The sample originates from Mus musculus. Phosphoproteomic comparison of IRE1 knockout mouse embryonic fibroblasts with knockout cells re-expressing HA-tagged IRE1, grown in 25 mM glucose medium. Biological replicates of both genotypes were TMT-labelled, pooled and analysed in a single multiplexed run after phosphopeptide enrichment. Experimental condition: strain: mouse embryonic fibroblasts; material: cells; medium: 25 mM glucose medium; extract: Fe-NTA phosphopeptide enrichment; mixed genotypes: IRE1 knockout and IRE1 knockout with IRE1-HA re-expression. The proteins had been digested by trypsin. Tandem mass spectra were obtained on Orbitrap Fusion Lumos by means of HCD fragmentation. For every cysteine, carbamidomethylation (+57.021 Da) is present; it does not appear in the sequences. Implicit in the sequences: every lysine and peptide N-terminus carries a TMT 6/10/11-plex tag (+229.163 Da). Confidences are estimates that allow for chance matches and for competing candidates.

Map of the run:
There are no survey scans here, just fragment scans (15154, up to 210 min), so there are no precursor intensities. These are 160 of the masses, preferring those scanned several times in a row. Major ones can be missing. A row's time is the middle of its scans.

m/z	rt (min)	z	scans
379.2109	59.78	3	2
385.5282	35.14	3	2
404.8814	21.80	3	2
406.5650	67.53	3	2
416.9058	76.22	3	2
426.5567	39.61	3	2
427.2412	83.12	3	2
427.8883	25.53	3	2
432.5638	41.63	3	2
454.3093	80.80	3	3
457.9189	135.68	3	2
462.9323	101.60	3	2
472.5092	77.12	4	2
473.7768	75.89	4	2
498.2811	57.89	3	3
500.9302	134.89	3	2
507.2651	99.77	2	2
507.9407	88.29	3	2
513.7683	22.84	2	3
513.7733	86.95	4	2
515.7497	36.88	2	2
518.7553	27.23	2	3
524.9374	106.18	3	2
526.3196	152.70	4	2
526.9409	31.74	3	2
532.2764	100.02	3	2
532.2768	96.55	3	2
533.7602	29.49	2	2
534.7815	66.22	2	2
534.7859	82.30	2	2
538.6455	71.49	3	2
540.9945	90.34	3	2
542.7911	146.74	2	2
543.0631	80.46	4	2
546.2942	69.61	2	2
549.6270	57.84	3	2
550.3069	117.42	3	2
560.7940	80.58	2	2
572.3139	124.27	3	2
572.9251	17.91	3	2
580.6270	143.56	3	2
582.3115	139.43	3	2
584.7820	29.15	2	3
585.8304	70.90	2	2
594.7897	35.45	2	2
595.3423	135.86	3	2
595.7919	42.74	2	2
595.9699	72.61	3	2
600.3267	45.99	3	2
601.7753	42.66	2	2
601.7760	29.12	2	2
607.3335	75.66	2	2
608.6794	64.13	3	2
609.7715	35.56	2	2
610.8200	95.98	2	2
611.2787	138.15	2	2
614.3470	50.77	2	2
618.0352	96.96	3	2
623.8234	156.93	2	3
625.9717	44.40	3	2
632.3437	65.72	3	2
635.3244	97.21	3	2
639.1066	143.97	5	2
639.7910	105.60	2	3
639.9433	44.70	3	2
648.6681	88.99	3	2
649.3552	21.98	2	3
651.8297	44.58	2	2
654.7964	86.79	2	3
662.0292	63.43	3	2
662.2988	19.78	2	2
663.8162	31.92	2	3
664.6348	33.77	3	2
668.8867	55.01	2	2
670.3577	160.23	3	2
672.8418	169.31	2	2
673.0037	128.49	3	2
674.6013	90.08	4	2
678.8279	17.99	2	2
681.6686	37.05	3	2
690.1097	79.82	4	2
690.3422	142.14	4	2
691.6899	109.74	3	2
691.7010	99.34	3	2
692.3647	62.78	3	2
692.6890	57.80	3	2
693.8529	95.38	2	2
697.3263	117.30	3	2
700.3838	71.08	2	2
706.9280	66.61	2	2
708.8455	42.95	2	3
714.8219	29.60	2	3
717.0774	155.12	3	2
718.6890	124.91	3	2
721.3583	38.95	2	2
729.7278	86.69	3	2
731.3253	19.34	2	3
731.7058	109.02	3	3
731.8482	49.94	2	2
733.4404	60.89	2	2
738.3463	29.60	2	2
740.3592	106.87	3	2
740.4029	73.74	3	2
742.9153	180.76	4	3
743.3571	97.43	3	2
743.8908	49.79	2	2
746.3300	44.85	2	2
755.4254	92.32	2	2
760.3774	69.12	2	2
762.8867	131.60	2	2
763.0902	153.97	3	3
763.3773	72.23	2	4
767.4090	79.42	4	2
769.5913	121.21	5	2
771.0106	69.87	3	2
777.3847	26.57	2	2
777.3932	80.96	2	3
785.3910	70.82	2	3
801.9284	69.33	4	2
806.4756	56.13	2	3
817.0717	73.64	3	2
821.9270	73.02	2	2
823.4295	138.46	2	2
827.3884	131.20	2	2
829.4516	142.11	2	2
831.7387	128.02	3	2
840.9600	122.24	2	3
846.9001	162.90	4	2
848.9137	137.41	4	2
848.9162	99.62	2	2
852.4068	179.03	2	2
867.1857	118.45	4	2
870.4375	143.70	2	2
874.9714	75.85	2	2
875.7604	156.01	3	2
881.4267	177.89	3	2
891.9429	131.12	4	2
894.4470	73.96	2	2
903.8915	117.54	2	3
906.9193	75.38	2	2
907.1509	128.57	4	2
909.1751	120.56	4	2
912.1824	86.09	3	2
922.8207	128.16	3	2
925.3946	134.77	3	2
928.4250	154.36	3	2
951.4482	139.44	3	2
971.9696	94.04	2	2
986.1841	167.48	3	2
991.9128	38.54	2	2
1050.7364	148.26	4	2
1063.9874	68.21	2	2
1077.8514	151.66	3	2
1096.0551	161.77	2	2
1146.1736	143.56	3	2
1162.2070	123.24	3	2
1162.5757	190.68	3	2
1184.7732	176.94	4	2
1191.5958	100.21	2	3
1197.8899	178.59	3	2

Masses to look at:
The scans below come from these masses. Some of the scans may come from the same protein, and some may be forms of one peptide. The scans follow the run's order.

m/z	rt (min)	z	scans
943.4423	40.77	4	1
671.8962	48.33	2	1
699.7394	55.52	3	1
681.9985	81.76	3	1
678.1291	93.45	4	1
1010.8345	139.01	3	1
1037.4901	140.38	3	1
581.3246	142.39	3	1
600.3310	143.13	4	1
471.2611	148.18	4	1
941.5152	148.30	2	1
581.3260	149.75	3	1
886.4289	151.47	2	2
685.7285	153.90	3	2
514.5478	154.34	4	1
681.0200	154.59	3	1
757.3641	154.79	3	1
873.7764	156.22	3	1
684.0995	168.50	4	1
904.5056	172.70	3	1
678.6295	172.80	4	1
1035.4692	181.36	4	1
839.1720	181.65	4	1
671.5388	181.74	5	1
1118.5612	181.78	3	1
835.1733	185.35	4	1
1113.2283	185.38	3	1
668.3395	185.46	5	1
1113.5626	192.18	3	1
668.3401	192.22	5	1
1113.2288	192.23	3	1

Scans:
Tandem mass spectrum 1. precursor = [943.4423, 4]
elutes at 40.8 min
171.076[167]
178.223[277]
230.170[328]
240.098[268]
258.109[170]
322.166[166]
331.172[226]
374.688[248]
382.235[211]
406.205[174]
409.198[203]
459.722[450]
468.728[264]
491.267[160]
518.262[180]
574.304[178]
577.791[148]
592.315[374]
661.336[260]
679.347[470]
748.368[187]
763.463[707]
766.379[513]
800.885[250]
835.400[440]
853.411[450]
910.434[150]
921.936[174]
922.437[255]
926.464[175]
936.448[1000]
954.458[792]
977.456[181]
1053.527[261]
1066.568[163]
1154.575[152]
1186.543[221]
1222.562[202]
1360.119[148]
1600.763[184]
Best candidate: SSSTSSSTVTSSAGSEQQNQSSSGSESTDKGSSR
Confidence: very likely, 90%
From: RING1 and YY1-binding protein (Rybp, Q8CCI5)
Fragment matches:
230.170: intact tag
240.098: internal-EQ-H2O
258.109: internal-EQ
331.172: y3-H2O+
382.235: y5++
406.205: y4+
491.267: b3+
574.304: b4-H2O+
592.315: b4+
661.336: b5-H2O+
679.347: b5+
748.368: b6-H2O+
763.463: y5+
766.379: b6+
800.885: y14++
835.400: b7-H2O+
853.411: b7+
921.936: y16++
922.437: y16++ iso1
926.464: a8+
936.448: b8-H2O+
954.458: b8+
977.456: y17-NH3++
1053.527: b9+
1066.568: y8+
1154.575: b10+
1186.543: y21++
1600.763: y14+

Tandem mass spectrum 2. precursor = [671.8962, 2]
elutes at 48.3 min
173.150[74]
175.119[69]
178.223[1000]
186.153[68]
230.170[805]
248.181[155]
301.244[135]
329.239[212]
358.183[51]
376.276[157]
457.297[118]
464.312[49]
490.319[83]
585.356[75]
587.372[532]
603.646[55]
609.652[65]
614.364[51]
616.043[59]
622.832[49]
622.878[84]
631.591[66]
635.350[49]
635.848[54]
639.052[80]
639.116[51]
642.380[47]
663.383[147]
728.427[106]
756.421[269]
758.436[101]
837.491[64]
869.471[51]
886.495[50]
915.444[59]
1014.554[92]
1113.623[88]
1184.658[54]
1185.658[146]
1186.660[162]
Best candidate: VQQGNPGGK
Confidence: near certain, 99%
From: Lipoma-preferred partner homolog (Lpp, Q8BFW7)
Fragment matches:
230.170: intact tag
301.244: a1+
329.239: b1+
376.276: y1+
457.297: b2+
490.319: y3+
585.356: b3+
587.372: y4+
642.380: b4+
663.383: prec-NH3++
728.427: a5+
756.421: b5+
758.436: y6+
869.471: y7-NH3+
886.495: y7+
1014.554: y8+

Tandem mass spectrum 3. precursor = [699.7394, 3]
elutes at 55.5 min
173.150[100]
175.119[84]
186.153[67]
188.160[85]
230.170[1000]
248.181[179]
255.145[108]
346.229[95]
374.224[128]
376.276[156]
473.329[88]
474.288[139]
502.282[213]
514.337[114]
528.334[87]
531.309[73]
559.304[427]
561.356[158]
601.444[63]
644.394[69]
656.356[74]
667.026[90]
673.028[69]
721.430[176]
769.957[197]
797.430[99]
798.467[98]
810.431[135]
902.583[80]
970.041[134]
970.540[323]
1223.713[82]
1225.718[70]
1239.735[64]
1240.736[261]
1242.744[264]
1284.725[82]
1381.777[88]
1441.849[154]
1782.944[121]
Best candidate: GSQGPPGPTGNKGQK
Confidence: near certain, 99%
From: Collectin-12 (Colec12, Q8K4Q8)
Fragment matches:
230.170: intact tag
346.229: a2+
374.224: b2+
376.276: y1+
474.288: a3+
502.282: b3+
531.309: a4+
559.304: b4+
561.356: y3+
644.394: y8++
656.356: b5+
721.430: y10++
769.957: y11++
798.467: y12++
810.431: b7+
1441.849: y10+

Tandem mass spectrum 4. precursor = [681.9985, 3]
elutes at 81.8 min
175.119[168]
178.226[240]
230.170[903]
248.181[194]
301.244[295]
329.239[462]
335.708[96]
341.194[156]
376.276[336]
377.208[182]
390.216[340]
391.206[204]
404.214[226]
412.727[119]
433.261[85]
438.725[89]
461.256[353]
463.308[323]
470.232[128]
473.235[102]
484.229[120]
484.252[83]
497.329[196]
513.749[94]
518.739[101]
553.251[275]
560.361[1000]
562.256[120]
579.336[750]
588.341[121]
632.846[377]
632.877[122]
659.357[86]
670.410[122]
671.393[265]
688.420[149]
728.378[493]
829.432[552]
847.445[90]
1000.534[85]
Best candidate: GSSPTS[Phospho]PCSSVQPSK
Confidence: very likely, 95%
From: Double-stranded RNA-binding protein Staufen homolog 2 (Stau2, Q8CJ67)
Fragment matches:
230.170: intact tag
335.708: y4-H2O++
376.276: y1+
433.261: a3+
461.256: b3+
463.308: y2+
560.361: y3+
659.357: b5+
670.410: y4-H2O+
671.393: y4-NH3+
688.420: y4+
728.378: b6-H3PO4+

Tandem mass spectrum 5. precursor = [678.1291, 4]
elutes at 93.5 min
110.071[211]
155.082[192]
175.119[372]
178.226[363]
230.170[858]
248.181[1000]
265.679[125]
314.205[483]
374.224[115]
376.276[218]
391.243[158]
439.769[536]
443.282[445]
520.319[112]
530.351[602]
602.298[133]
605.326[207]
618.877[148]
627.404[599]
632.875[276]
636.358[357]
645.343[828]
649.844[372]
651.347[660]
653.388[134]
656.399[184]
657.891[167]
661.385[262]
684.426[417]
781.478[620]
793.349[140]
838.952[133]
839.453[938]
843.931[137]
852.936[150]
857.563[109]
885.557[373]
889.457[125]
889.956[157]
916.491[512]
Best candidate: GSPGKPGPQGPSGDPGPPGPPGK
Confidence: near certain, 99%
From: Collectin-12 (Colec12, Q8K4Q8)
Fragment matches:
155.082: internal-PG
230.170: intact tag
265.679: y3++
314.205: y4++
374.224: b2+
376.276: y1+
391.243: y6++
439.769: y7++
443.282: b5++
520.319: b7++
530.351: y3+
627.404: y4+
632.875: b9++
661.385: b10++
684.426: y5+
781.478: y6+
839.453: b14++
857.563: a5+
885.557: b5+
916.491: b16++

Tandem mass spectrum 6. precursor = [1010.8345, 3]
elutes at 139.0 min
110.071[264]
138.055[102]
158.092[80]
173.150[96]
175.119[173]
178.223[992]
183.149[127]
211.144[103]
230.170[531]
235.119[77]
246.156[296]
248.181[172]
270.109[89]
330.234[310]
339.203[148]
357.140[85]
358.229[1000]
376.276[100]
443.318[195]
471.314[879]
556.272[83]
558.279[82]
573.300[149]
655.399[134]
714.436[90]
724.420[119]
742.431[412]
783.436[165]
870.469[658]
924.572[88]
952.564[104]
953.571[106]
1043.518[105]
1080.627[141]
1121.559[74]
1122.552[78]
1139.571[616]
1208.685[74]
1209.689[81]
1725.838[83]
Best candidate: QIPSSPLQQPAS[Phospho]PNHPGDSPLPTEAR
Confidence: near certain, 99%
From: Supervillin (Svil, Q8K4L3)
Fragment matches:
110.071: imm H
158.092: y1-NH3+
175.119: y1+
183.149: internal-IP-CO
211.144: internal-IP
230.170: intact tag
235.119: internal-HP
246.156: y2+
270.109: internal-PGD
330.234: a1+
339.203: internal-PLQ
357.140: internal-PGDS
358.229: b1+
443.318: a2+
471.314: b2+
556.272: y5-NH3+
573.300: y5+
655.399: b4+
714.436: a5+
724.420: b5-H2O+
742.431: b5+
783.436: y7+
870.469: y8+
924.572: a7+
952.564: b7+
953.571: b7+ iso1
1080.627: b8+
1121.559: y11-H2O+
1122.552: y11-NH3+
1139.571: y11+
1208.685: b9+
1209.689: b9+ iso1

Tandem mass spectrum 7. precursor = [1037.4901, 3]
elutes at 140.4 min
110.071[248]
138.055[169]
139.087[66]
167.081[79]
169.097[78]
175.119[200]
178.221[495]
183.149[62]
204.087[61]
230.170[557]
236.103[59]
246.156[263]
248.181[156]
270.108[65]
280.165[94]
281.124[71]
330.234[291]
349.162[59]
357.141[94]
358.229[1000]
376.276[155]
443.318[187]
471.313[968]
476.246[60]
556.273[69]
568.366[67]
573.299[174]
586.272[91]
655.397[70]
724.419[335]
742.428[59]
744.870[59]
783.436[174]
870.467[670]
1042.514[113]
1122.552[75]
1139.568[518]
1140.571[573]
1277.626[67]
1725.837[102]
Compared with scan 6, the neutral mass is about 79.97 Da heavier. The peaks in common include scan 6's b2+, b4+, y1+, y2+, y5+, y7+, y8+ and y11+.
Best candidate: QIPSS[Phospho]PLQQPAS[Phospho]PNHPGDSPLPTEAR
Confidence: near certain, 98%
From: Supervillin (Svil, Q8K4L3)
Fragment matches:
110.071: imm H
169.097: internal-PA
175.119: y1+
230.170: intact tag
246.156: y2+
270.108: internal-PGD
330.234: a1+
349.162: internal-PNH
357.141: internal-PGDS
358.229: b1+
443.318: a2+
471.313: b2+
476.246: y4+
556.273: y5-NH3+
568.366: b3+
573.299: y5+
655.397: b4+
724.419: b5-H3PO4+
783.436: y7+
870.467: y8+
1042.514: y10+
1122.552: y11-NH3+
1139.568: y11+
1140.571: y11+ iso1

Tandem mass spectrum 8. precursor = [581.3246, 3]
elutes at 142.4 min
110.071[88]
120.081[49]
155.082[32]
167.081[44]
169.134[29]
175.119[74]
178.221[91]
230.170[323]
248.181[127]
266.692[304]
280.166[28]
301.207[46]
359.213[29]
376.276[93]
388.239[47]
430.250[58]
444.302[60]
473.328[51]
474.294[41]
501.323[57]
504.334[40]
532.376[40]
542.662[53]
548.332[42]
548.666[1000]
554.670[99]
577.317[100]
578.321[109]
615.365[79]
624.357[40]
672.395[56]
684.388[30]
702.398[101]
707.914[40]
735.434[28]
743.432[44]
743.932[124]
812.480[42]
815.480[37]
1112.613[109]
Best candidate: ASINSLLS[Phospho]DKR
Confidence: near certain, 99%
From: Copper-transporting ATPase 1 (Atp7a, Q64430)
Fragment matches:
175.119: y1+
230.170: intact tag
266.692: y2++
301.207: b1+
388.239: b2+
473.328: a3+
501.323: b3+
532.376: y2+
548.666: prec-H3PO4+++
615.365: b4+
672.395: y10-H3PO4++
684.388: b5-H2O+
702.398: b5+
735.434: b10-H3PO4++
815.480: b6+
1112.613: b9-H3PO4+

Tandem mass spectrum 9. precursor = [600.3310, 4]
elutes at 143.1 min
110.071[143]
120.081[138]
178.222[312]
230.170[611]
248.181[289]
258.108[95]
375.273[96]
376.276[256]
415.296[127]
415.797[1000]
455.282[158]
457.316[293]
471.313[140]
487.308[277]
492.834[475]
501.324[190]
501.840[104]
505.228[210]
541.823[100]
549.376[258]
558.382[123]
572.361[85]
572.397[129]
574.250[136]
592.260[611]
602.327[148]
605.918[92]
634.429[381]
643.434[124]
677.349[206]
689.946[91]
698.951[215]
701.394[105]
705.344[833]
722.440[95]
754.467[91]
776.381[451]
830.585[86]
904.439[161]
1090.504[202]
Best candidate: CDSLAQEGLLAT[Phospho]PKK
Confidence: near certain, 99%
From: Chromosome alignment-maintaining phosphoprotein 1 (Champ1, Q8K327)
Fragment matches:
230.170: intact tag
258.108: internal-QE
376.276: y1+
415.797: y3++
457.316: y4-H3PO4++
492.834: y5-H3PO4++
505.228: b2+
541.823: y5++
549.376: y6-H3PO4++
574.250: b3-H2O+
592.260: b3+
605.918: y7-H3PO4++
634.429: y8-H3PO4++
677.349: a4+
698.951: y9-H3PO4++
705.344: b4+
776.381: b5+
830.585: y3+
904.439: b6+
1090.504: b8+

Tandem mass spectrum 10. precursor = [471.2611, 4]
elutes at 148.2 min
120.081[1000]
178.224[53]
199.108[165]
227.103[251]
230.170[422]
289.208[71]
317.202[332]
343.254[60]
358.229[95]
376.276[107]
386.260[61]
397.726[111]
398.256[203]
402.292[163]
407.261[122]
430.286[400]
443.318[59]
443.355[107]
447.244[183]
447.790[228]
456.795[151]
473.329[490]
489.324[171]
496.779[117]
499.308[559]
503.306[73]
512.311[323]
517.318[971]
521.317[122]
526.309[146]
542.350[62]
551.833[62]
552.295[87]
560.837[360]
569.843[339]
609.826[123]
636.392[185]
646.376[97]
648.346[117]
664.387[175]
Best candidate: SISFPEVPRS[Phospho]PK
Confidence: near certain, 99%
From: Supervillin (Svil, Q8K4L3)
Fragment matches:
120.081: imm F
199.108: internal-PE-CO
227.103: internal-PE
230.170: intact tag
289.208: a1+
317.202: b1+
376.276: y1+
398.256: y5-H3PO4++
402.292: a2+
430.286: b2+
447.244: y5++
447.790: y6-H3PO4++
473.329: y2+
489.324: a3+
496.779: y6++
499.308: b3-H2O+
512.311: y7-H3PO4++
517.318: b3+
542.350: y3-H3PO4+
552.295: y7-H2O++
560.837: y8-H3PO4++
609.826: y8++
636.392: a4+
646.376: b4-H2O+
664.387: b4+

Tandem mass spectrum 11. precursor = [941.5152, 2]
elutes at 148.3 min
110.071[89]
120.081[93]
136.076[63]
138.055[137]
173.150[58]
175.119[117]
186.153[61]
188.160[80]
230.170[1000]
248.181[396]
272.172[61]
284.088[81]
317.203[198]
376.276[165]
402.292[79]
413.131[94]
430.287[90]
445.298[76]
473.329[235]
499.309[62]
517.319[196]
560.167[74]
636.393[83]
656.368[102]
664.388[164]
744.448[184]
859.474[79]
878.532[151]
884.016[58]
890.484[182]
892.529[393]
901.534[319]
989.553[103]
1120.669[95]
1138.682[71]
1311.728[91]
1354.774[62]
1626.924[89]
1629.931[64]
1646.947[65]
Same neutral mass as scan 10, in a different charge state and at about the same time. Recurring here: scan 10's b1+, b2+, b3+, b4+, y1+ and y2+.
Best candidate: SISFPEVPRS[Phospho]PK
Confidence: near certain, 99%
From: Supervillin (Svil, Q8K4L3)
Fragment matches:
120.081: imm F
230.170: intact tag
317.203: b1+
376.276: y1+
402.292: a2+
430.287: b2+
473.329: y2+
499.309: b3-H2O+
517.319: b3+
636.393: a4+
656.368: b10-H3PO4++
664.388: b4+
890.484: b6+
892.529: prec-H3PO4++
989.553: b7+
1120.669: y8-H3PO4+
1311.728: b10-H3PO4+
1354.774: y10-H3PO4+

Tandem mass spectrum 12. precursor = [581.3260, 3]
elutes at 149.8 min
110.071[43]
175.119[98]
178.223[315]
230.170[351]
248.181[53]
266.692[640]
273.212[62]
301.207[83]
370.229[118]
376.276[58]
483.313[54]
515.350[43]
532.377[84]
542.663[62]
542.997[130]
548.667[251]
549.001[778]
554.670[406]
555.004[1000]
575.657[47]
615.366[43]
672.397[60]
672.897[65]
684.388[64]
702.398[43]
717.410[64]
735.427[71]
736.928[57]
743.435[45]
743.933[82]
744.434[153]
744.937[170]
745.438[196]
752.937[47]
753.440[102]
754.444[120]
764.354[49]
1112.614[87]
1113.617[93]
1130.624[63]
Best candidate: AS[Phospho]INSLLSDKR
Confidence: toss-up, 40%
Lower-ranked matches: ASINSLLS[Phospho]DKR (toss-up, 40%); ASINS[Phospho]LLSDKR (long shot, 20%)
From: Copper-transporting ATPase 1 (Atp7a, Q64430)
Fragment matches, assuming the first:
175.119: y1+
230.170: intact tag
266.692: y2++
273.212: a1+
301.207: b1+
370.229: b2-H3PO4+
483.313: b3-H3PO4+
515.350: y2-NH3+
532.377: y2+
548.667: prec-H3PO4+++
575.657: prec-NH3+++
672.397: y10-H3PO4++
672.897: y10-H3PO4++ iso1
684.388: b5-H3PO4+
717.410: y4-NH3+
735.427: b10-H3PO4++
764.354: b5-H2O+
1112.614: b9-H3PO4+
1113.617: b9-H3PO4+ iso1

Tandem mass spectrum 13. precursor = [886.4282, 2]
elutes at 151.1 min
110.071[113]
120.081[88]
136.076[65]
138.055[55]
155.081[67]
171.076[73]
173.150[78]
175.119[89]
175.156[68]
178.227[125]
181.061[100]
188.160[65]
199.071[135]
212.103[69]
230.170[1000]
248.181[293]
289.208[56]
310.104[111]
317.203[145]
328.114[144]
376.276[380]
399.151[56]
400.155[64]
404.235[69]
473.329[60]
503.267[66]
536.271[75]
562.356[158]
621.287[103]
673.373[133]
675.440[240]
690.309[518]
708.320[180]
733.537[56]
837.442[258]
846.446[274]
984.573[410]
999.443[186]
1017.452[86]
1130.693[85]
Best candidate: SSCGS[Phospho]PPDLWK
Confidence: near certain, 99%
From: Chromosome alignment-maintaining phosphoprotein 1 (Champ1, Q8K327)
Fragment matches:
230.170: intact tag
289.208: a1+
317.203: b1+
376.276: y1+
404.235: b2+
536.271: a3+
562.356: y2+
621.287: b4+
675.440: y3+
690.309: b5-H3PO4+
837.442: prec-H3PO4++
984.573: y6+
999.443: b8-H3PO4+

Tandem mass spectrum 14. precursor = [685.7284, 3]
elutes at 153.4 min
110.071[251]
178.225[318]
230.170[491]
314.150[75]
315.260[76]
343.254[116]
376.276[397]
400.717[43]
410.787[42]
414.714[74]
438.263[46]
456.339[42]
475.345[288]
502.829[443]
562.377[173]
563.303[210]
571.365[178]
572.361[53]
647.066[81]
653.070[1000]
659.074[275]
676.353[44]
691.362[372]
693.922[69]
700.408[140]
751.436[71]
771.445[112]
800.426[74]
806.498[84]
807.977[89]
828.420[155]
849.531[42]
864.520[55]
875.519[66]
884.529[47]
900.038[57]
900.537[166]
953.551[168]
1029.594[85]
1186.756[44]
Best candidate: LLDEALS[Phospho]PSSKK
Confidence: near certain, 98%
From: Chromosome alignment-maintaining phosphoprotein 1 (Champ1, Q8K327)
Fragment matches:
230.170: intact tag
315.260: a1+
343.254: b1+
376.276: y1+
410.787: y3++
456.339: b2+
502.829: y5++
571.365: b3+
653.070: prec-H3PO4+++
693.922: y9-H3PO4++
700.408: b4+
751.436: y10-H3PO4++
771.445: b5+
800.426: y10++
807.977: y11-H3PO4++
884.529: b6+
953.551: b7-H3PO4+
1186.756: y7-H3PO4+

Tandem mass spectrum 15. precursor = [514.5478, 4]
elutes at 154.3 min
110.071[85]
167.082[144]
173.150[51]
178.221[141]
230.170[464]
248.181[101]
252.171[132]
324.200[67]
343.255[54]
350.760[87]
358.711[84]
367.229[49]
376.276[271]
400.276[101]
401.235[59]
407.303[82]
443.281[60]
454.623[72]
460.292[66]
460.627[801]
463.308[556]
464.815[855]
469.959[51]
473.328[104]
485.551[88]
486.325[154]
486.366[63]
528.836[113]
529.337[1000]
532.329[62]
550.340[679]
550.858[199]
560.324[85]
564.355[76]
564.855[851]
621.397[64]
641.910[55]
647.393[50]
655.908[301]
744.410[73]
Best candidate: KLLDEALS[Phospho]PSSK
Confidence: near certain, 99%
From: Chromosome alignment-maintaining phosphoprotein 1 (Champ1, Q8K327)
Fragment matches:
230.170: intact tag
324.200: y4++
350.760: b2++
358.711: y5-H3PO4++
376.276: y1+
407.303: b3++
463.308: y2+
464.815: b4++
529.337: b5++
532.329: y3-H2O+
550.340: y3+
564.855: b6++
621.397: b7++
647.393: y4+
655.908: b8-H3PO4++

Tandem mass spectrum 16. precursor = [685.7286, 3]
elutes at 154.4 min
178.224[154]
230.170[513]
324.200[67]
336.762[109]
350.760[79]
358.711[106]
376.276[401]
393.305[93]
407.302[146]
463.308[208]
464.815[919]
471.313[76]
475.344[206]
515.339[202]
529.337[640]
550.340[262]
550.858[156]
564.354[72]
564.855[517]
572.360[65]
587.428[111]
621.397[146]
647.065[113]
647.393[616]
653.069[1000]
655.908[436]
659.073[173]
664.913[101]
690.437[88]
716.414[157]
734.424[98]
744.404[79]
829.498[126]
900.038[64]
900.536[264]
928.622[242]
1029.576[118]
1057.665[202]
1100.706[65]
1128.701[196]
Same neutral mass as scan 15, in a different charge state and at about the same time. Recurring here: that scan's b5++, b6++, b7++, y1+, y2+, y3+, y4+ and y4++.
Best candidate: KLLDEALS[Phospho]PSSK
Confidence: near certain, 99%
From: Chromosome alignment-maintaining phosphoprotein 1 (Champ1, Q8K327)
Fragment matches:
230.170: intact tag
324.200: y4++
350.760: b2++
358.711: y5-H3PO4++
376.276: y1+
407.302: b3++
463.308: y2+
464.815: b4++
529.337: b5++
550.340: y3+
564.855: b6++
587.428: b1+
621.397: b7++
647.393: y4+
653.069: prec-H3PO4+++
655.908: b8-H3PO4++
716.414: y5-H3PO4+
829.498: y6-H3PO4+
900.536: y7-H3PO4+
928.622: b4+
1029.576: y8-H3PO4+
1057.665: b5+
1100.706: a6+
1128.701: b6+

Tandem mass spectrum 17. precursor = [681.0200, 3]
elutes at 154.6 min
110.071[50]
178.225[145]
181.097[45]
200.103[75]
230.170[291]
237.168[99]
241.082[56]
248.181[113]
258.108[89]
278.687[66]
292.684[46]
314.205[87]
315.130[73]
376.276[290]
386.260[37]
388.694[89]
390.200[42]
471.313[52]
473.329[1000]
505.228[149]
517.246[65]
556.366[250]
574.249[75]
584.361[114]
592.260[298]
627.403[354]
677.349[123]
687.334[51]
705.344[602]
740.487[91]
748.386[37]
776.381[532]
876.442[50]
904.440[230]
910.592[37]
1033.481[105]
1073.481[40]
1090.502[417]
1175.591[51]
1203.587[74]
Against scan 9, the neutral mass is about 357.26 Da lighter. Recurring here: scan 9's b2+, b3+, b4+, b5+, b6+, b8+ and y1+. Moved by the same mass, divided by the ion's charge: scan 9's y3+ to 473.329 (y2+ here), y3++ to 237.168 (y2++ here).
Best candidate: CDSLAQEGLLAT[Phospho]PK
Confidence: near certain, 99%
From: Chromosome alignment-maintaining phosphoprotein 1 (Champ1, Q8K327)
Fragment matches:
200.103: internal-AQ
230.170: intact tag
237.168: y2++
258.108: internal-QE
278.687: y3-H3PO4++
314.205: y4-H3PO4++
315.130: internal-QEG
376.276: y1+
390.200: b1+
473.329: y2+
505.228: b2+
556.366: y3-H3PO4+
574.249: b3-H2O+
592.260: b3+
627.403: y4-H3PO4+
677.349: a4+
687.334: b4-H2O+
705.344: b4+
740.487: y5-H3PO4+
748.386: a5+
776.381: b5+
876.442: a6+
904.440: b6+
910.592: y7-H3PO4+
1033.481: b7+
1073.481: b8-NH3+
1090.502: b8+
1175.591: a9+
1203.587: b9+

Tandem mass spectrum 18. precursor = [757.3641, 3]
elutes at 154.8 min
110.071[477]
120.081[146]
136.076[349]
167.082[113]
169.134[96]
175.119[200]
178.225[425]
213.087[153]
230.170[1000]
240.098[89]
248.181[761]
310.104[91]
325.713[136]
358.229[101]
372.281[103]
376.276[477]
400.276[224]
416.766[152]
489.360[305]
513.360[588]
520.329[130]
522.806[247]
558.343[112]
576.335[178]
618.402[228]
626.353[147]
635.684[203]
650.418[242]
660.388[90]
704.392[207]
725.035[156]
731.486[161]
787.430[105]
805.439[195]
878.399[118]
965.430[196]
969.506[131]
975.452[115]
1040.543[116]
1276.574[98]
Best candidate: GILHLS[Phospho]PDVYQEM[Oxidation]EASR
Confidence: very likely, 90%
From: Double-stranded RNA-binding protein Staufen homolog 2 (Stau2, Q8CJ67)
Fragment matches:
110.071: imm H
136.076: imm Y
175.119: y1+
230.170: intact tag
325.713: b4++
372.281: a2+
400.276: b2+
416.766: b6-H3PO4++
513.360: b3+
522.806: b8-H3PO4++
650.418: b4+
965.430: y8-CH4SO+
1276.574: y11-CH4SO+

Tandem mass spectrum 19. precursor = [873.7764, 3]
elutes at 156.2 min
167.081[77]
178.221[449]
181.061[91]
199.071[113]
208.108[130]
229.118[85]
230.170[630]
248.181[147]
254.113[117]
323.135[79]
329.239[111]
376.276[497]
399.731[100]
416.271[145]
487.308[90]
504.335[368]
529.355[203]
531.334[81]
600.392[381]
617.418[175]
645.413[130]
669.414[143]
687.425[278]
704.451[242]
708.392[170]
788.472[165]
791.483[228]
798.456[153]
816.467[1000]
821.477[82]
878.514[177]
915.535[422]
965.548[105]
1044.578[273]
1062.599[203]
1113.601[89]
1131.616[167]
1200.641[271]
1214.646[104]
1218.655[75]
Best candidate: VSIASEVESTASS[Phospho]PSSSSLQK
Confidence: likely, 75%
Lower-ranked matches: VSIASEVESTAS[Phospho]SPSSSSLQK (long shot, 20%)
From: Copper-transporting ATPase 1 (Atp7a, Q64430)
Fragment matches, assuming the first:
229.118: internal-EV
230.170: intact tag
329.239: b1+
376.276: y1+
416.271: b2+
487.308: y2-NH3+
504.335: y2+
529.355: b3+
600.392: b4+
617.418: y3+
669.414: b5-H2O+
687.425: b5+
704.451: y4+
788.472: a6+
791.483: y5+
798.456: b6-H2O+
816.467: b6+
878.514: y6+
915.535: b7+
965.548: y7+
1044.578: b8+
1062.599: y8+
1113.601: b9-H2O+
1131.616: b9+
1214.646: b10-H2O+
1218.655: y10-H3PO4+

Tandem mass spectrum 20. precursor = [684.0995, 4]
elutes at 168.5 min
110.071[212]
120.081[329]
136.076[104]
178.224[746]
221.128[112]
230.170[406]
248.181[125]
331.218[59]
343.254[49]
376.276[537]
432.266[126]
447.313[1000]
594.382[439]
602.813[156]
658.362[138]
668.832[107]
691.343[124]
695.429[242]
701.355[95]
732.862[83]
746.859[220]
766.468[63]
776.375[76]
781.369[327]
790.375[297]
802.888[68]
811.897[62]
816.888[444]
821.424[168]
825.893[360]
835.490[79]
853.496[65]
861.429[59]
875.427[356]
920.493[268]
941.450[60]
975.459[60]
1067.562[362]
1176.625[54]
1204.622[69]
Best candidate: TTPEYVFHCQSAVMSATFAK
Confidence: near certain, 99%
From: Cytoplasmic dynein 1 intermediate chain 2 (Dync1i2, O88487)
Fragment matches:
110.071: imm H
120.081: imm F
136.076: imm Y
230.170: intact tag
331.218: b1+
376.276: y1+
432.266: b2+
447.313: y2+
594.382: y3+
602.813: b8++
658.362: b4+
695.429: y4+
746.859: b10++
766.468: y5+
781.369: b11-H2O++
790.375: b11++
816.888: b12-H2O++
821.424: b5+
825.893: b12++
835.490: y6-H2O+
853.496: y6+
875.427: b13++
920.493: b6+
975.459: b15-H2O++
1067.562: b7+
1176.625: a8+
1204.622: b8+

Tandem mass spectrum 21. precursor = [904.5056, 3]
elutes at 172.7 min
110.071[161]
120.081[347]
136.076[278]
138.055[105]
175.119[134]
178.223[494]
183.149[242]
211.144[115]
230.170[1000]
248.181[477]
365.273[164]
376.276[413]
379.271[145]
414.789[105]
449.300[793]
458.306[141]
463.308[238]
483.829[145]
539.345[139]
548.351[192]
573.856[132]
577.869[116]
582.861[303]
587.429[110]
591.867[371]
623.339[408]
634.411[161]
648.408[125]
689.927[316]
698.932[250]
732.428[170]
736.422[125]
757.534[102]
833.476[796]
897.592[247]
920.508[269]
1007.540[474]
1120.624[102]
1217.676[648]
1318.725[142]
Best candidate: KGLAS[Phospho]PTSITPISSPLCSK
Confidence: very likely, 95%
From: Supervillin (Svil, Q8K4L3)
Fragment matches:
183.149: internal-PI-CO
211.144: internal-PI
230.170: intact tag
376.276: y1+
379.271: b3++
414.789: b4++
449.300: b5-H3PO4++
463.308: y2+
548.351: b7-H3PO4++
587.429: b1+
591.867: b8-H3PO4++
623.339: y3+
648.408: b9-H3PO4++
698.932: b10-H3PO4++
736.422: y4+
757.534: b3+
833.476: y5+
897.592: b5-H3PO4+
920.508: y6+
1007.540: y7+
1120.624: y8+
1217.676: y9+
1318.725: y10+

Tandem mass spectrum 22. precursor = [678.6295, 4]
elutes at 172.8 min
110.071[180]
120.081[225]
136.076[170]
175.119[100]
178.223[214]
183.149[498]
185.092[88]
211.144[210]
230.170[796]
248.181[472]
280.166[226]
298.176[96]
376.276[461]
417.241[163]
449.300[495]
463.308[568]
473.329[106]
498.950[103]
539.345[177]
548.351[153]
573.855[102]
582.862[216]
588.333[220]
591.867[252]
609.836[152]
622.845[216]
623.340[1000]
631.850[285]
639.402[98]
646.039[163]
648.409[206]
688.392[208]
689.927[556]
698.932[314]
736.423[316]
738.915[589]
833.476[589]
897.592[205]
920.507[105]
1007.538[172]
Same neutral mass as scan 21, in a different charge state and at about the same time. The peaks in common include scan 21's y1+, y2+, y3+, y4+, y5+, y6+ and y7+.
Best candidate: KGLAS[Phospho]PTSITPISSPLCSK
Confidence: near certain, 99%
From: Supervillin (Svil, Q8K4L3)
Fragment matches:
183.149: internal-PI-CO
185.092: internal-SP
211.144: internal-PI
230.170: intact tag
280.166: internal-PIS-H2O
298.176: internal-PIS
376.276: y1+
417.241: y5++
449.300: b5-H3PO4++
463.308: y2+
548.351: b7-H3PO4++
588.333: b7-H2O++
591.867: b8-H3PO4++
623.340: y3+
631.850: b8-H2O++
648.409: b9-H3PO4++
688.392: b9-H2O++
698.932: b10-H3PO4++
736.423: y4+
738.915: b10-H2O++
833.476: y5+
897.592: b5-H3PO4+
920.507: y6+
1007.538: y7+

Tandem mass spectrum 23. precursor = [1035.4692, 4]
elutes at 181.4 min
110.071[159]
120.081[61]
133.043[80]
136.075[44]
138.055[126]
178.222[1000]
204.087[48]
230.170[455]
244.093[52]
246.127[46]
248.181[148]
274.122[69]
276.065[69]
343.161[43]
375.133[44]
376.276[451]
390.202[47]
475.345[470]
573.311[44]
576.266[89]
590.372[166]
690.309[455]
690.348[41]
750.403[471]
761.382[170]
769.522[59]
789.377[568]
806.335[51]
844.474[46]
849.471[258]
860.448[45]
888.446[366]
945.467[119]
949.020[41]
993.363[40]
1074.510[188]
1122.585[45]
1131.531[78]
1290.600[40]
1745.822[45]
Best candidate: CGENVVGEGTGCTAM[Oxidation]DQVFHVDCFTCIVCDVK
Confidence: very likely, 90%
From: Lipoma-preferred partner homolog (Lpp, Q8BFW7)
Fragment matches:
110.071: imm H
120.081: imm F
133.043: imm C(cam)
230.170: intact tag
244.093: internal-EN
246.127: internal-CI-CO
274.122: internal-CI
276.065: internal-DC
343.161: internal-ENV
375.133: internal-VDC
376.276: y1+
390.202: b1+
475.345: y2+
576.266: b3+
590.372: y3+
690.309: b4+
750.403: y4+
761.382: a5+
789.377: b5+
849.471: y5+
860.448: a6+
888.446: b6+
945.467: b7+
1074.510: b8+
1122.585: y7+
1131.531: b9+

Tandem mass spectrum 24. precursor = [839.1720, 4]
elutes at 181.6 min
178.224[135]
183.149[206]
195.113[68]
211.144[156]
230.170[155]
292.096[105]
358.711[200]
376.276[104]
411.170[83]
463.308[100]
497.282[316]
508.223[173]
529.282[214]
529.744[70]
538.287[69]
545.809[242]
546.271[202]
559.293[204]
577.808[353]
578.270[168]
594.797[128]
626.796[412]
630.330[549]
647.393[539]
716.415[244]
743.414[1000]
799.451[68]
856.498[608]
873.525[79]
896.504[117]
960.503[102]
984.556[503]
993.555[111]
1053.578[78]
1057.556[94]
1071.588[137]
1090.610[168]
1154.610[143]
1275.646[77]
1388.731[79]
Best candidate: EAEALLQSM[Oxidation]GLTTDSPIVPPPM[Oxidation]S[Phospho]PSSK
Confidence: near certain, 99%
From: Cytoplasmic dynein 1 intermediate chain 2 (Dync1i2, O88487)
Fragment matches:
183.149: internal-PI-CO
195.113: internal-PP
211.144: internal-PI
230.170: intact tag
292.096: internal-SM[Oxidation]G
358.711: y5-H3PO4++
376.276: y1+
463.308: y2+
529.282: y8-H3PO4++
529.744: y7++
546.271: y8-CH4SO++
559.293: b3+
577.808: y9-H3PO4++
578.270: y8++
594.797: y9-CH4SO++
626.796: y9++
630.330: b4+
647.393: y4+
716.415: y5-H3PO4+
743.414: b5+
856.498: b6+
960.503: y7-H3PO4+
984.556: b7+
1053.578: b8-H2O+
1057.556: y8-H3PO4+
1071.588: b8+
1154.610: y9-H3PO4+
1275.646: b10+
1388.731: b11+

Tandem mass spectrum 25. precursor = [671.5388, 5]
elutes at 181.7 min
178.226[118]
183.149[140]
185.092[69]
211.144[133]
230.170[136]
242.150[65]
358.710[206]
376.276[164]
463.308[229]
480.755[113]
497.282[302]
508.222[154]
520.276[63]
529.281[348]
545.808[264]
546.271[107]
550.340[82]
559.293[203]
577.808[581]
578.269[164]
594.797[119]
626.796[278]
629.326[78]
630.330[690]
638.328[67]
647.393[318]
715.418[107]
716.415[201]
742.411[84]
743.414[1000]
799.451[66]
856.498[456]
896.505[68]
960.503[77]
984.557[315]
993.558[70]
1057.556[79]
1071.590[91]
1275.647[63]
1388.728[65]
Same neutral mass as scan 24, at another charge and at about the same time. Recurring here: that scan's b8+, b10+, b11+, y1+, y2+, y4+, y8++ and y9++.
Best candidate: EAEALLQSM[Oxidation]GLTTDSPIVPPPM[Oxidation]S[Phospho]PSSK
Confidence: near certain, 99%
From: Cytoplasmic dynein 1 intermediate chain 2 (Dync1i2, O88487)
Fragment matches:
183.149: internal-PI-CO
185.092: internal-SP
211.144: internal-PI
230.170: intact tag
242.150: internal-LQ
358.710: y5-H3PO4++
376.276: y1+
463.308: y2+
480.755: y7-H3PO4++
529.281: y8-H3PO4++
546.271: y8-CH4SO++
550.340: y3+
559.293: b3+
577.808: y9-H3PO4++
578.269: y8++
594.797: y9-CH4SO++
626.796: y9++
630.330: b4+
647.393: y4+
715.418: a5+
716.415: y5-H3PO4+
743.414: b5+
856.498: b6+
960.503: y7-H3PO4+
984.557: b7+
1057.556: y8-H3PO4+
1071.590: b8+
1275.647: b10+
1388.728: b11+

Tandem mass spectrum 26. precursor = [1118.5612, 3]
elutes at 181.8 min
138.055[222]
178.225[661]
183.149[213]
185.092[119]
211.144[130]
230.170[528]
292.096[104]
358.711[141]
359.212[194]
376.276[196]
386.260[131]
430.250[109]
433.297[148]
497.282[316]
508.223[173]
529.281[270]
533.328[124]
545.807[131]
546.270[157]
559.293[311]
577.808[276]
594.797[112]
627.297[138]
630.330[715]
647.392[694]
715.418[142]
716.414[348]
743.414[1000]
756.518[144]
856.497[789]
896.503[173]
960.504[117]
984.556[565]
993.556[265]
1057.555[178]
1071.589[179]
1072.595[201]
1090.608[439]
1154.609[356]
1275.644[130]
Same neutral mass as scan 24, at another charge and at about the same time. Recurring here: scan 24's b4+, b5+, b6+, b7+, b8+, b10+, y1+ and y4+.
Best candidate: EAEALLQSM[Oxidation]GLTTDSPIVPPPM[Oxidation]S[Phospho]PSSK
Confidence: near certain, 99%
From: Cytoplasmic dynein 1 intermediate chain 2 (Dync1i2, O88487)
Fragment matches:
183.149: internal-PI-CO
185.092: internal-SP
211.144: internal-PI
230.170: intact tag
292.096: internal-SM[Oxidation]G
358.711: y5-H3PO4++
359.212: b1+
376.276: y1+
430.250: b2+
529.281: y8-H3PO4++
559.293: b3+
577.808: y9-H3PO4++
630.330: b4+
647.392: y4+
715.418: a5+
716.414: y5-H3PO4+
743.414: b5+
856.497: b6+
960.504: y7-H3PO4+
984.556: b7+
1057.555: y8-H3PO4+
1071.589: b8+
1072.595: b8+ iso1
1154.609: y9-H3PO4+
1275.644: b10+

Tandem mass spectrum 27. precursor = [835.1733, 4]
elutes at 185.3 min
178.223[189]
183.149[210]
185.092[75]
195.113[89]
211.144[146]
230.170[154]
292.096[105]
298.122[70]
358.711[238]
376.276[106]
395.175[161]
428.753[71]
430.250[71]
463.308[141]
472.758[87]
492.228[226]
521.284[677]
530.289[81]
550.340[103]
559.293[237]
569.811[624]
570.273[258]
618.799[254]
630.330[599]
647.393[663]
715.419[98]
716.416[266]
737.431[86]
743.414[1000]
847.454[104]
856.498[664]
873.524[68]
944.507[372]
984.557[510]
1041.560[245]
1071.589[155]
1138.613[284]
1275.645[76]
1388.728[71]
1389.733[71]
Compared with scan 25, the neutral mass is about 15.99 Da lighter. Shared peaks include that scan's b7+, b8+, b10+, b11+, y1+, y2+, y3+ and y4+. Moved by the same mass, divided by the ion's charge: scan 25's y8++ to 570.273, y9++ to 618.799.
Best candidate: EAEALLQSM[Oxidation]GLTTDSPIVPPPMS[Phospho]PSSK
Confidence: near certain, 99%
From: Cytoplasmic dynein 1 intermediate chain 2 (Dync1i2, O88487)
Fragment matches:
183.149: internal-PI-CO
185.092: internal-SP
195.113: internal-PP
211.144: internal-PI
230.170: intact tag
292.096: internal-SM[Oxidation]G
358.711: y5-H3PO4++
376.276: y1+
430.250: b2+
463.308: y2+
472.758: y7-H3PO4++
521.284: y8-H3PO4++
550.340: y3+
559.293: b3+
569.811: y9-H3PO4++
570.273: y8++
618.799: y9++
630.330: b4+
647.393: y4+
715.419: a5+
716.416: y5-H3PO4+
743.414: b5+
847.454: y6-H3PO4+
856.498: b6+
944.507: y7-H3PO4+
984.557: b7+
1041.560: y8-H3PO4+
1071.589: b8+
1138.613: y9-H3PO4+
1275.645: b10+
1388.728: b11+
1389.733: b11+ iso1

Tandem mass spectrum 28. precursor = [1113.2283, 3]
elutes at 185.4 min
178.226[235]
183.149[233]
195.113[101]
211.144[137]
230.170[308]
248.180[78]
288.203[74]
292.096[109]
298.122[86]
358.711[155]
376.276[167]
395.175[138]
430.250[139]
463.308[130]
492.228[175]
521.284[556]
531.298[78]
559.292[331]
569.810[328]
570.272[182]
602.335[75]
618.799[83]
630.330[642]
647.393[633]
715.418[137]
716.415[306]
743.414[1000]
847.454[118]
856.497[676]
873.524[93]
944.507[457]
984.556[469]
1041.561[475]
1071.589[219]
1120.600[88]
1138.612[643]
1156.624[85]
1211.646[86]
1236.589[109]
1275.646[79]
The same neutral mass as scan 27, in a different charge state and at about the same time. Shared peaks include scan 27's b7+, b8+, b10+, y1+, y2+, y4+, y8++ and y9++.
Best candidate: EAEALLQSM[Oxidation]GLTTDSPIVPPPMS[Phospho]PSSK
Confidence: near certain, 99%
From: Cytoplasmic dynein 1 intermediate chain 2 (Dync1i2, O88487)
Fragment matches:
183.149: internal-PI-CO
195.113: internal-PP
211.144: internal-PI
230.170: intact tag
292.096: internal-SM[Oxidation]G
358.711: y5-H3PO4++
376.276: y1+
430.250: b2+
463.308: y2+
521.284: y8-H3PO4++
531.298: a3+
559.292: b3+
569.810: y9-H3PO4++
570.272: y8++
602.335: a4+
618.799: y9++
630.330: b4+
647.393: y4+
715.418: a5+
716.415: y5-H3PO4+
743.414: b5+
847.454: y6-H3PO4+
856.497: b6+
944.507: y7-H3PO4+
984.556: b7+
1041.561: y8-H3PO4+
1071.589: b8+
1138.612: y9-H3PO4+
1211.646: b10-CH4SO+
1236.589: y9+
1275.646: b10+

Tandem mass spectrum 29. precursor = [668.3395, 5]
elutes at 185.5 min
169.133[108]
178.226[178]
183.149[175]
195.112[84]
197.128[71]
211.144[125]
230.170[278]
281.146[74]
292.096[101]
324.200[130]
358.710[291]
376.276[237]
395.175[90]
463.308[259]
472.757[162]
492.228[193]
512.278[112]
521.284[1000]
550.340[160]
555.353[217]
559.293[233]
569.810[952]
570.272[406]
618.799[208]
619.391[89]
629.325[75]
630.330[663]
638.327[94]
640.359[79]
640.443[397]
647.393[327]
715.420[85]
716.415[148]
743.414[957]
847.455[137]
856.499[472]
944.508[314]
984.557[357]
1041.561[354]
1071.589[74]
The same neutral mass as scan 28, in a different charge state and at about the same time. The peaks in common include that scan's b6+, b7+, b8+, y1+, y2+, y4+, y8++ and y9++.
Best candidate: EAEALLQSM[Oxidation]GLTTDSPIVPPPMS[Phospho]PSSK
Confidence: near certain, 99%
From: Cytoplasmic dynein 1 intermediate chain 2 (Dync1i2, O88487)
Fragment matches:
169.133: internal-VP-CO
183.149: internal-PI-CO
195.112: internal-PP
197.128: internal-VP
211.144: internal-PI
230.170: intact tag
292.096: internal-SM[Oxidation]G
324.200: y4++
358.710: y5-H3PO4++
376.276: y1+
463.308: y2+
472.757: y7-H3PO4++
521.284: y8-H3PO4++
550.340: y3+
559.293: b3+
569.810: y9-H3PO4++
570.272: y8++
618.799: y9++
630.330: b4+
647.393: y4+
715.420: a5+
716.415: y5-H3PO4+
743.414: b5+
847.455: y6-H3PO4+
856.499: b6+
944.508: y7-H3PO4+
984.557: b7+
1041.561: y8-H3PO4+
1071.589: b8+

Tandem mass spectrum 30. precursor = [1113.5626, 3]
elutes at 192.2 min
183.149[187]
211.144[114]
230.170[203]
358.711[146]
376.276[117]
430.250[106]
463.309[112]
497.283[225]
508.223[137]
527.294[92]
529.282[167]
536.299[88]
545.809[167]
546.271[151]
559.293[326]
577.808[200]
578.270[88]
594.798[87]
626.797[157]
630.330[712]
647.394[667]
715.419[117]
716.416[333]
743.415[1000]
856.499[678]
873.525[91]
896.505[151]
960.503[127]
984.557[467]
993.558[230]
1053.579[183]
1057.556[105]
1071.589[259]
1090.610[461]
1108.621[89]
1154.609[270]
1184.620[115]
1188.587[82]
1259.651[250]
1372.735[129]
Best candidate: EAEALLQSMGLTTDSPIVPPPM[Oxidation]S[Phospho]PSSK as its M+1 isotope
Confidence: very likely, 95%
From: Cytoplasmic dynein 1 intermediate chain 2 (Dync1i2, O88487)
Fragment matches:
183.149: internal-PI-CO
211.144: internal-PI
230.170: intact tag
358.711: y5-H3PO4++
376.276: y1+
430.250: b2+
463.309: y2+
529.282: y8-H3PO4++
546.271: y8-CH4SO++
559.293: b3+
577.808: y9-H3PO4++
578.270: y8++
594.798: y9-CH4SO++
626.797: y9++
630.330: b4+
647.394: y4+
715.419: a5+
716.416: y5-H3PO4+
743.415: b5+
856.499: b6+
960.503: y7-H3PO4+
984.557: b7+
1053.579: b8-H2O+
1057.556: y8-H3PO4+
1071.589: b8+
1154.609: y9-H3PO4+
1184.620: b9-H2O+
1188.587: y9-CH4SO+
1259.651: b10+
1372.735: b11+

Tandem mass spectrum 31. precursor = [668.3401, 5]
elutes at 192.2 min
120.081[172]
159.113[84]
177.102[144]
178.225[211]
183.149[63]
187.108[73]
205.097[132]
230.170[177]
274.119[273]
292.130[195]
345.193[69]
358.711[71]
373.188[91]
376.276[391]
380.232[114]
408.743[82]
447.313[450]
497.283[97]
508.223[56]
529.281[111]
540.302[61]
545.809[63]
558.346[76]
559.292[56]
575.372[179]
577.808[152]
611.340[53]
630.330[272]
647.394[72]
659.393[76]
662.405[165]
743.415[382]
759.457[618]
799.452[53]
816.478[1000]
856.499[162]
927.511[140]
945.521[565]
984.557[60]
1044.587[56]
Same neutral mass as scan 27, at another charge, but 7 min later. A modification may sit on another residue here, which would move the fragments between the two sites. Recurring here: that scan's b3+, b4+, b5+, b6+, b7+, y1+ and y4+.
Best candidate: EAEALLQSMGLTTDSPIVPPPM[Oxidation]S[Phospho]PSSK
Confidence: very likely, 90%
From: Cytoplasmic dynein 1 intermediate chain 2 (Dync1i2, O88487)
Fragment matches:
230.170: intact tag
358.711: y5-H3PO4++
376.276: y1+
529.281: y8-H3PO4++
559.292: b3+
577.808: y9-H3PO4++
630.330: b4+
647.394: y4+
743.415: b5+
856.499: b6+
984.557: b7+

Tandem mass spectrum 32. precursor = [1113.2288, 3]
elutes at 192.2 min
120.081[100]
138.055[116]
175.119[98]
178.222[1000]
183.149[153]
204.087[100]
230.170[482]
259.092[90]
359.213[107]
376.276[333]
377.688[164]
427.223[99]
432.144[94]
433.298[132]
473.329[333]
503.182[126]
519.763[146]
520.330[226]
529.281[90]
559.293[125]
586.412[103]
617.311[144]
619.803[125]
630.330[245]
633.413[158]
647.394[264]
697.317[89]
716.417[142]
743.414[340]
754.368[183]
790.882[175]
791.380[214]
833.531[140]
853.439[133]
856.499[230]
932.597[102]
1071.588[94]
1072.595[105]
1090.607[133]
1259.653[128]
Same neutral mass as scan 31, in a different charge state and at about the same time. The peaks in common include that scan's b3+, b4+, b5+, b6+, y1+ and y4+.
Best candidate: EAEALLQSMGLTTDSPIVPPPM[Oxidation]S[Phospho]PSSK
Confidence: very likely, 90%
From: Cytoplasmic dynein 1 intermediate chain 2 (Dync1i2, O88487)
Fragment matches:
230.170: intact tag
359.213: b1+
376.276: y1+
529.281: y8-H3PO4++
559.293: b3+
630.330: b4+
647.394: y4+
716.417: y5-H3PO4+
743.414: b5+
856.499: b6+
1071.588: b8+
1072.595: b8+ iso1
1259.653: b10+

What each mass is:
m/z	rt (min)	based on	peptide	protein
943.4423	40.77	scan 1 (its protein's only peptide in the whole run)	SSSTSSSTVTSSAGSEQQNQSSSGSESTDKGSSR	Rybp (rests on one peptide)
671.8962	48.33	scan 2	VQQGNPGGK	Lpp
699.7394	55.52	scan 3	GSQGPPGPTGNKGQK	Colec12
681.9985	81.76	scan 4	GSSPTS[Phospho]PCSSVQPSK	Stau2
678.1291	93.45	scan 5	GSPGKPGPQGPSGDPGPPGPPGK	Colec12
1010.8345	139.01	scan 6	QIPSSPLQQPAS[Phospho]PNHPGDSPLPTEAR	Svil
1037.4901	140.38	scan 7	QIPSS[Phospho]PLQQPAS[Phospho]PNHPGDSPLPTEAR	Svil
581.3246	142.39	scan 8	ASINSLLS[Phospho]DKR	Atp7a
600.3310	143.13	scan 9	CDSLAQEGLLAT[Phospho]PKK	Champ1
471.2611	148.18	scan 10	SISFPEVPRS[Phospho]PK	Svil
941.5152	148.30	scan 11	SISFPEVPRS[Phospho]PK	Svil
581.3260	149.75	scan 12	AS[Phospho]INSLLSDKR (site uncertain)	Atp7a
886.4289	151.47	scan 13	SSCGS[Phospho]PPDLWK	Champ1
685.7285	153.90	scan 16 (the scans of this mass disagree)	KLLDEALS[Phospho]PSSK	Champ1
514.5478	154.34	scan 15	KLLDEALS[Phospho]PSSK	Champ1
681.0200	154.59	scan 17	CDSLAQEGLLAT[Phospho]PK	Champ1
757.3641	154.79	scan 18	GILHLS[Phospho]PDVYQEM[Oxidation]EASR	Stau2
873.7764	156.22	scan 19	VSIASEVESTASS[Phospho]PSSSSLQK (site uncertain)	Atp7a
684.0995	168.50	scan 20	TTPEYVFHCQSAVMSATFAK	Dync1i2
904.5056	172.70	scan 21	KGLAS[Phospho]PTSITPISSPLCSK	Svil
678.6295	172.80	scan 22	KGLAS[Phospho]PTSITPISSPLCSK	Svil
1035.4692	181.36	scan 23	CGENVVGEGTGCTAM[Oxidation]DQVFHVDCFTCIVCDVK	Lpp
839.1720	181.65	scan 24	EAEALLQSM[Oxidation]GLTTDSPIVPPPM[Oxidation]S[Phospho]PSSK	Dync1i2
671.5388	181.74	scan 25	EAEALLQSM[Oxidation]GLTTDSPIVPPPM[Oxidation]S[Phospho]PSSK	Dync1i2
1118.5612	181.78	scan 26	EAEALLQSM[Oxidation]GLTTDSPIVPPPM[Oxidation]S[Phospho]PSSK	Dync1i2
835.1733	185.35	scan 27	EAEALLQSM[Oxidation]GLTTDSPIVPPPMS[Phospho]PSSK	Dync1i2
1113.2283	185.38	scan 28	EAEALLQSM[Oxidation]GLTTDSPIVPPPMS[Phospho]PSSK	Dync1i2
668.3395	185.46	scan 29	EAEALLQSM[Oxidation]GLTTDSPIVPPPMS[Phospho]PSSK	Dync1i2
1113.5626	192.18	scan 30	EAEALLQSMGLTTDSPIVPPPM[Oxidation]S[Phospho]PSSK as its M+1 isotope	Dync1i2
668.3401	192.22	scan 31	EAEALLQSMGLTTDSPIVPPPM[Oxidation]S[Phospho]PSSK	Dync1i2
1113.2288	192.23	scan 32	EAEALLQSMGLTTDSPIVPPPM[Oxidation]S[Phospho]PSSK	Dync1i2

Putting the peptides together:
- Scans 2 and 23: 2 peptides of Lipoma-preferred partner homolog (Lpp, Q8BFW7). These scans cover residues 101-109 and 420-451 of its 613 residues.
- Scans 3 and 5: 2 peptides of Collectin-12 (Colec12, Q8K4Q8). These scans cover residues 455-469 and 512-534 of its 742 residues.
- Scans 4 and 18: 2 peptides of Double-stranded RNA-binding protein Staufen homolog 2 (Stau2, Q8CJ67). These scans cover residues 411-427 and 484-498 of its 570 residues.
- Scans 6, 7, 10, 11, 21 and 22: 3 peptides of Supervillin (Svil, Q8K4L3). These scans cover residues 218-255 and 1177-1195 of its 2170 residues.
- Scans 8, 12 and 19: 2 peptides of Copper-transporting ATPase 1 (Atp7a, Q64430). These scans cover residues 345-365 and 1453-1463 of its 1491 residues.
- Scans 9, 13, 14, 15, 16 and 17: 5 peptides of Chromosome alignment-maintaining phosphoprotein 1 (Champ1, Q8K327). These scans cover residues 460-470 and 582-608 of its 802 residues.
- Scans 20, 24, 25, 26, 27, 28, 29, 30, 31 and 32: 2 peptides of Cytoplasmic dynein 1 intermediate chain 2 (Dync1i2, O88487). These scans cover residues 59-85 and 297-316 of its 612 residues.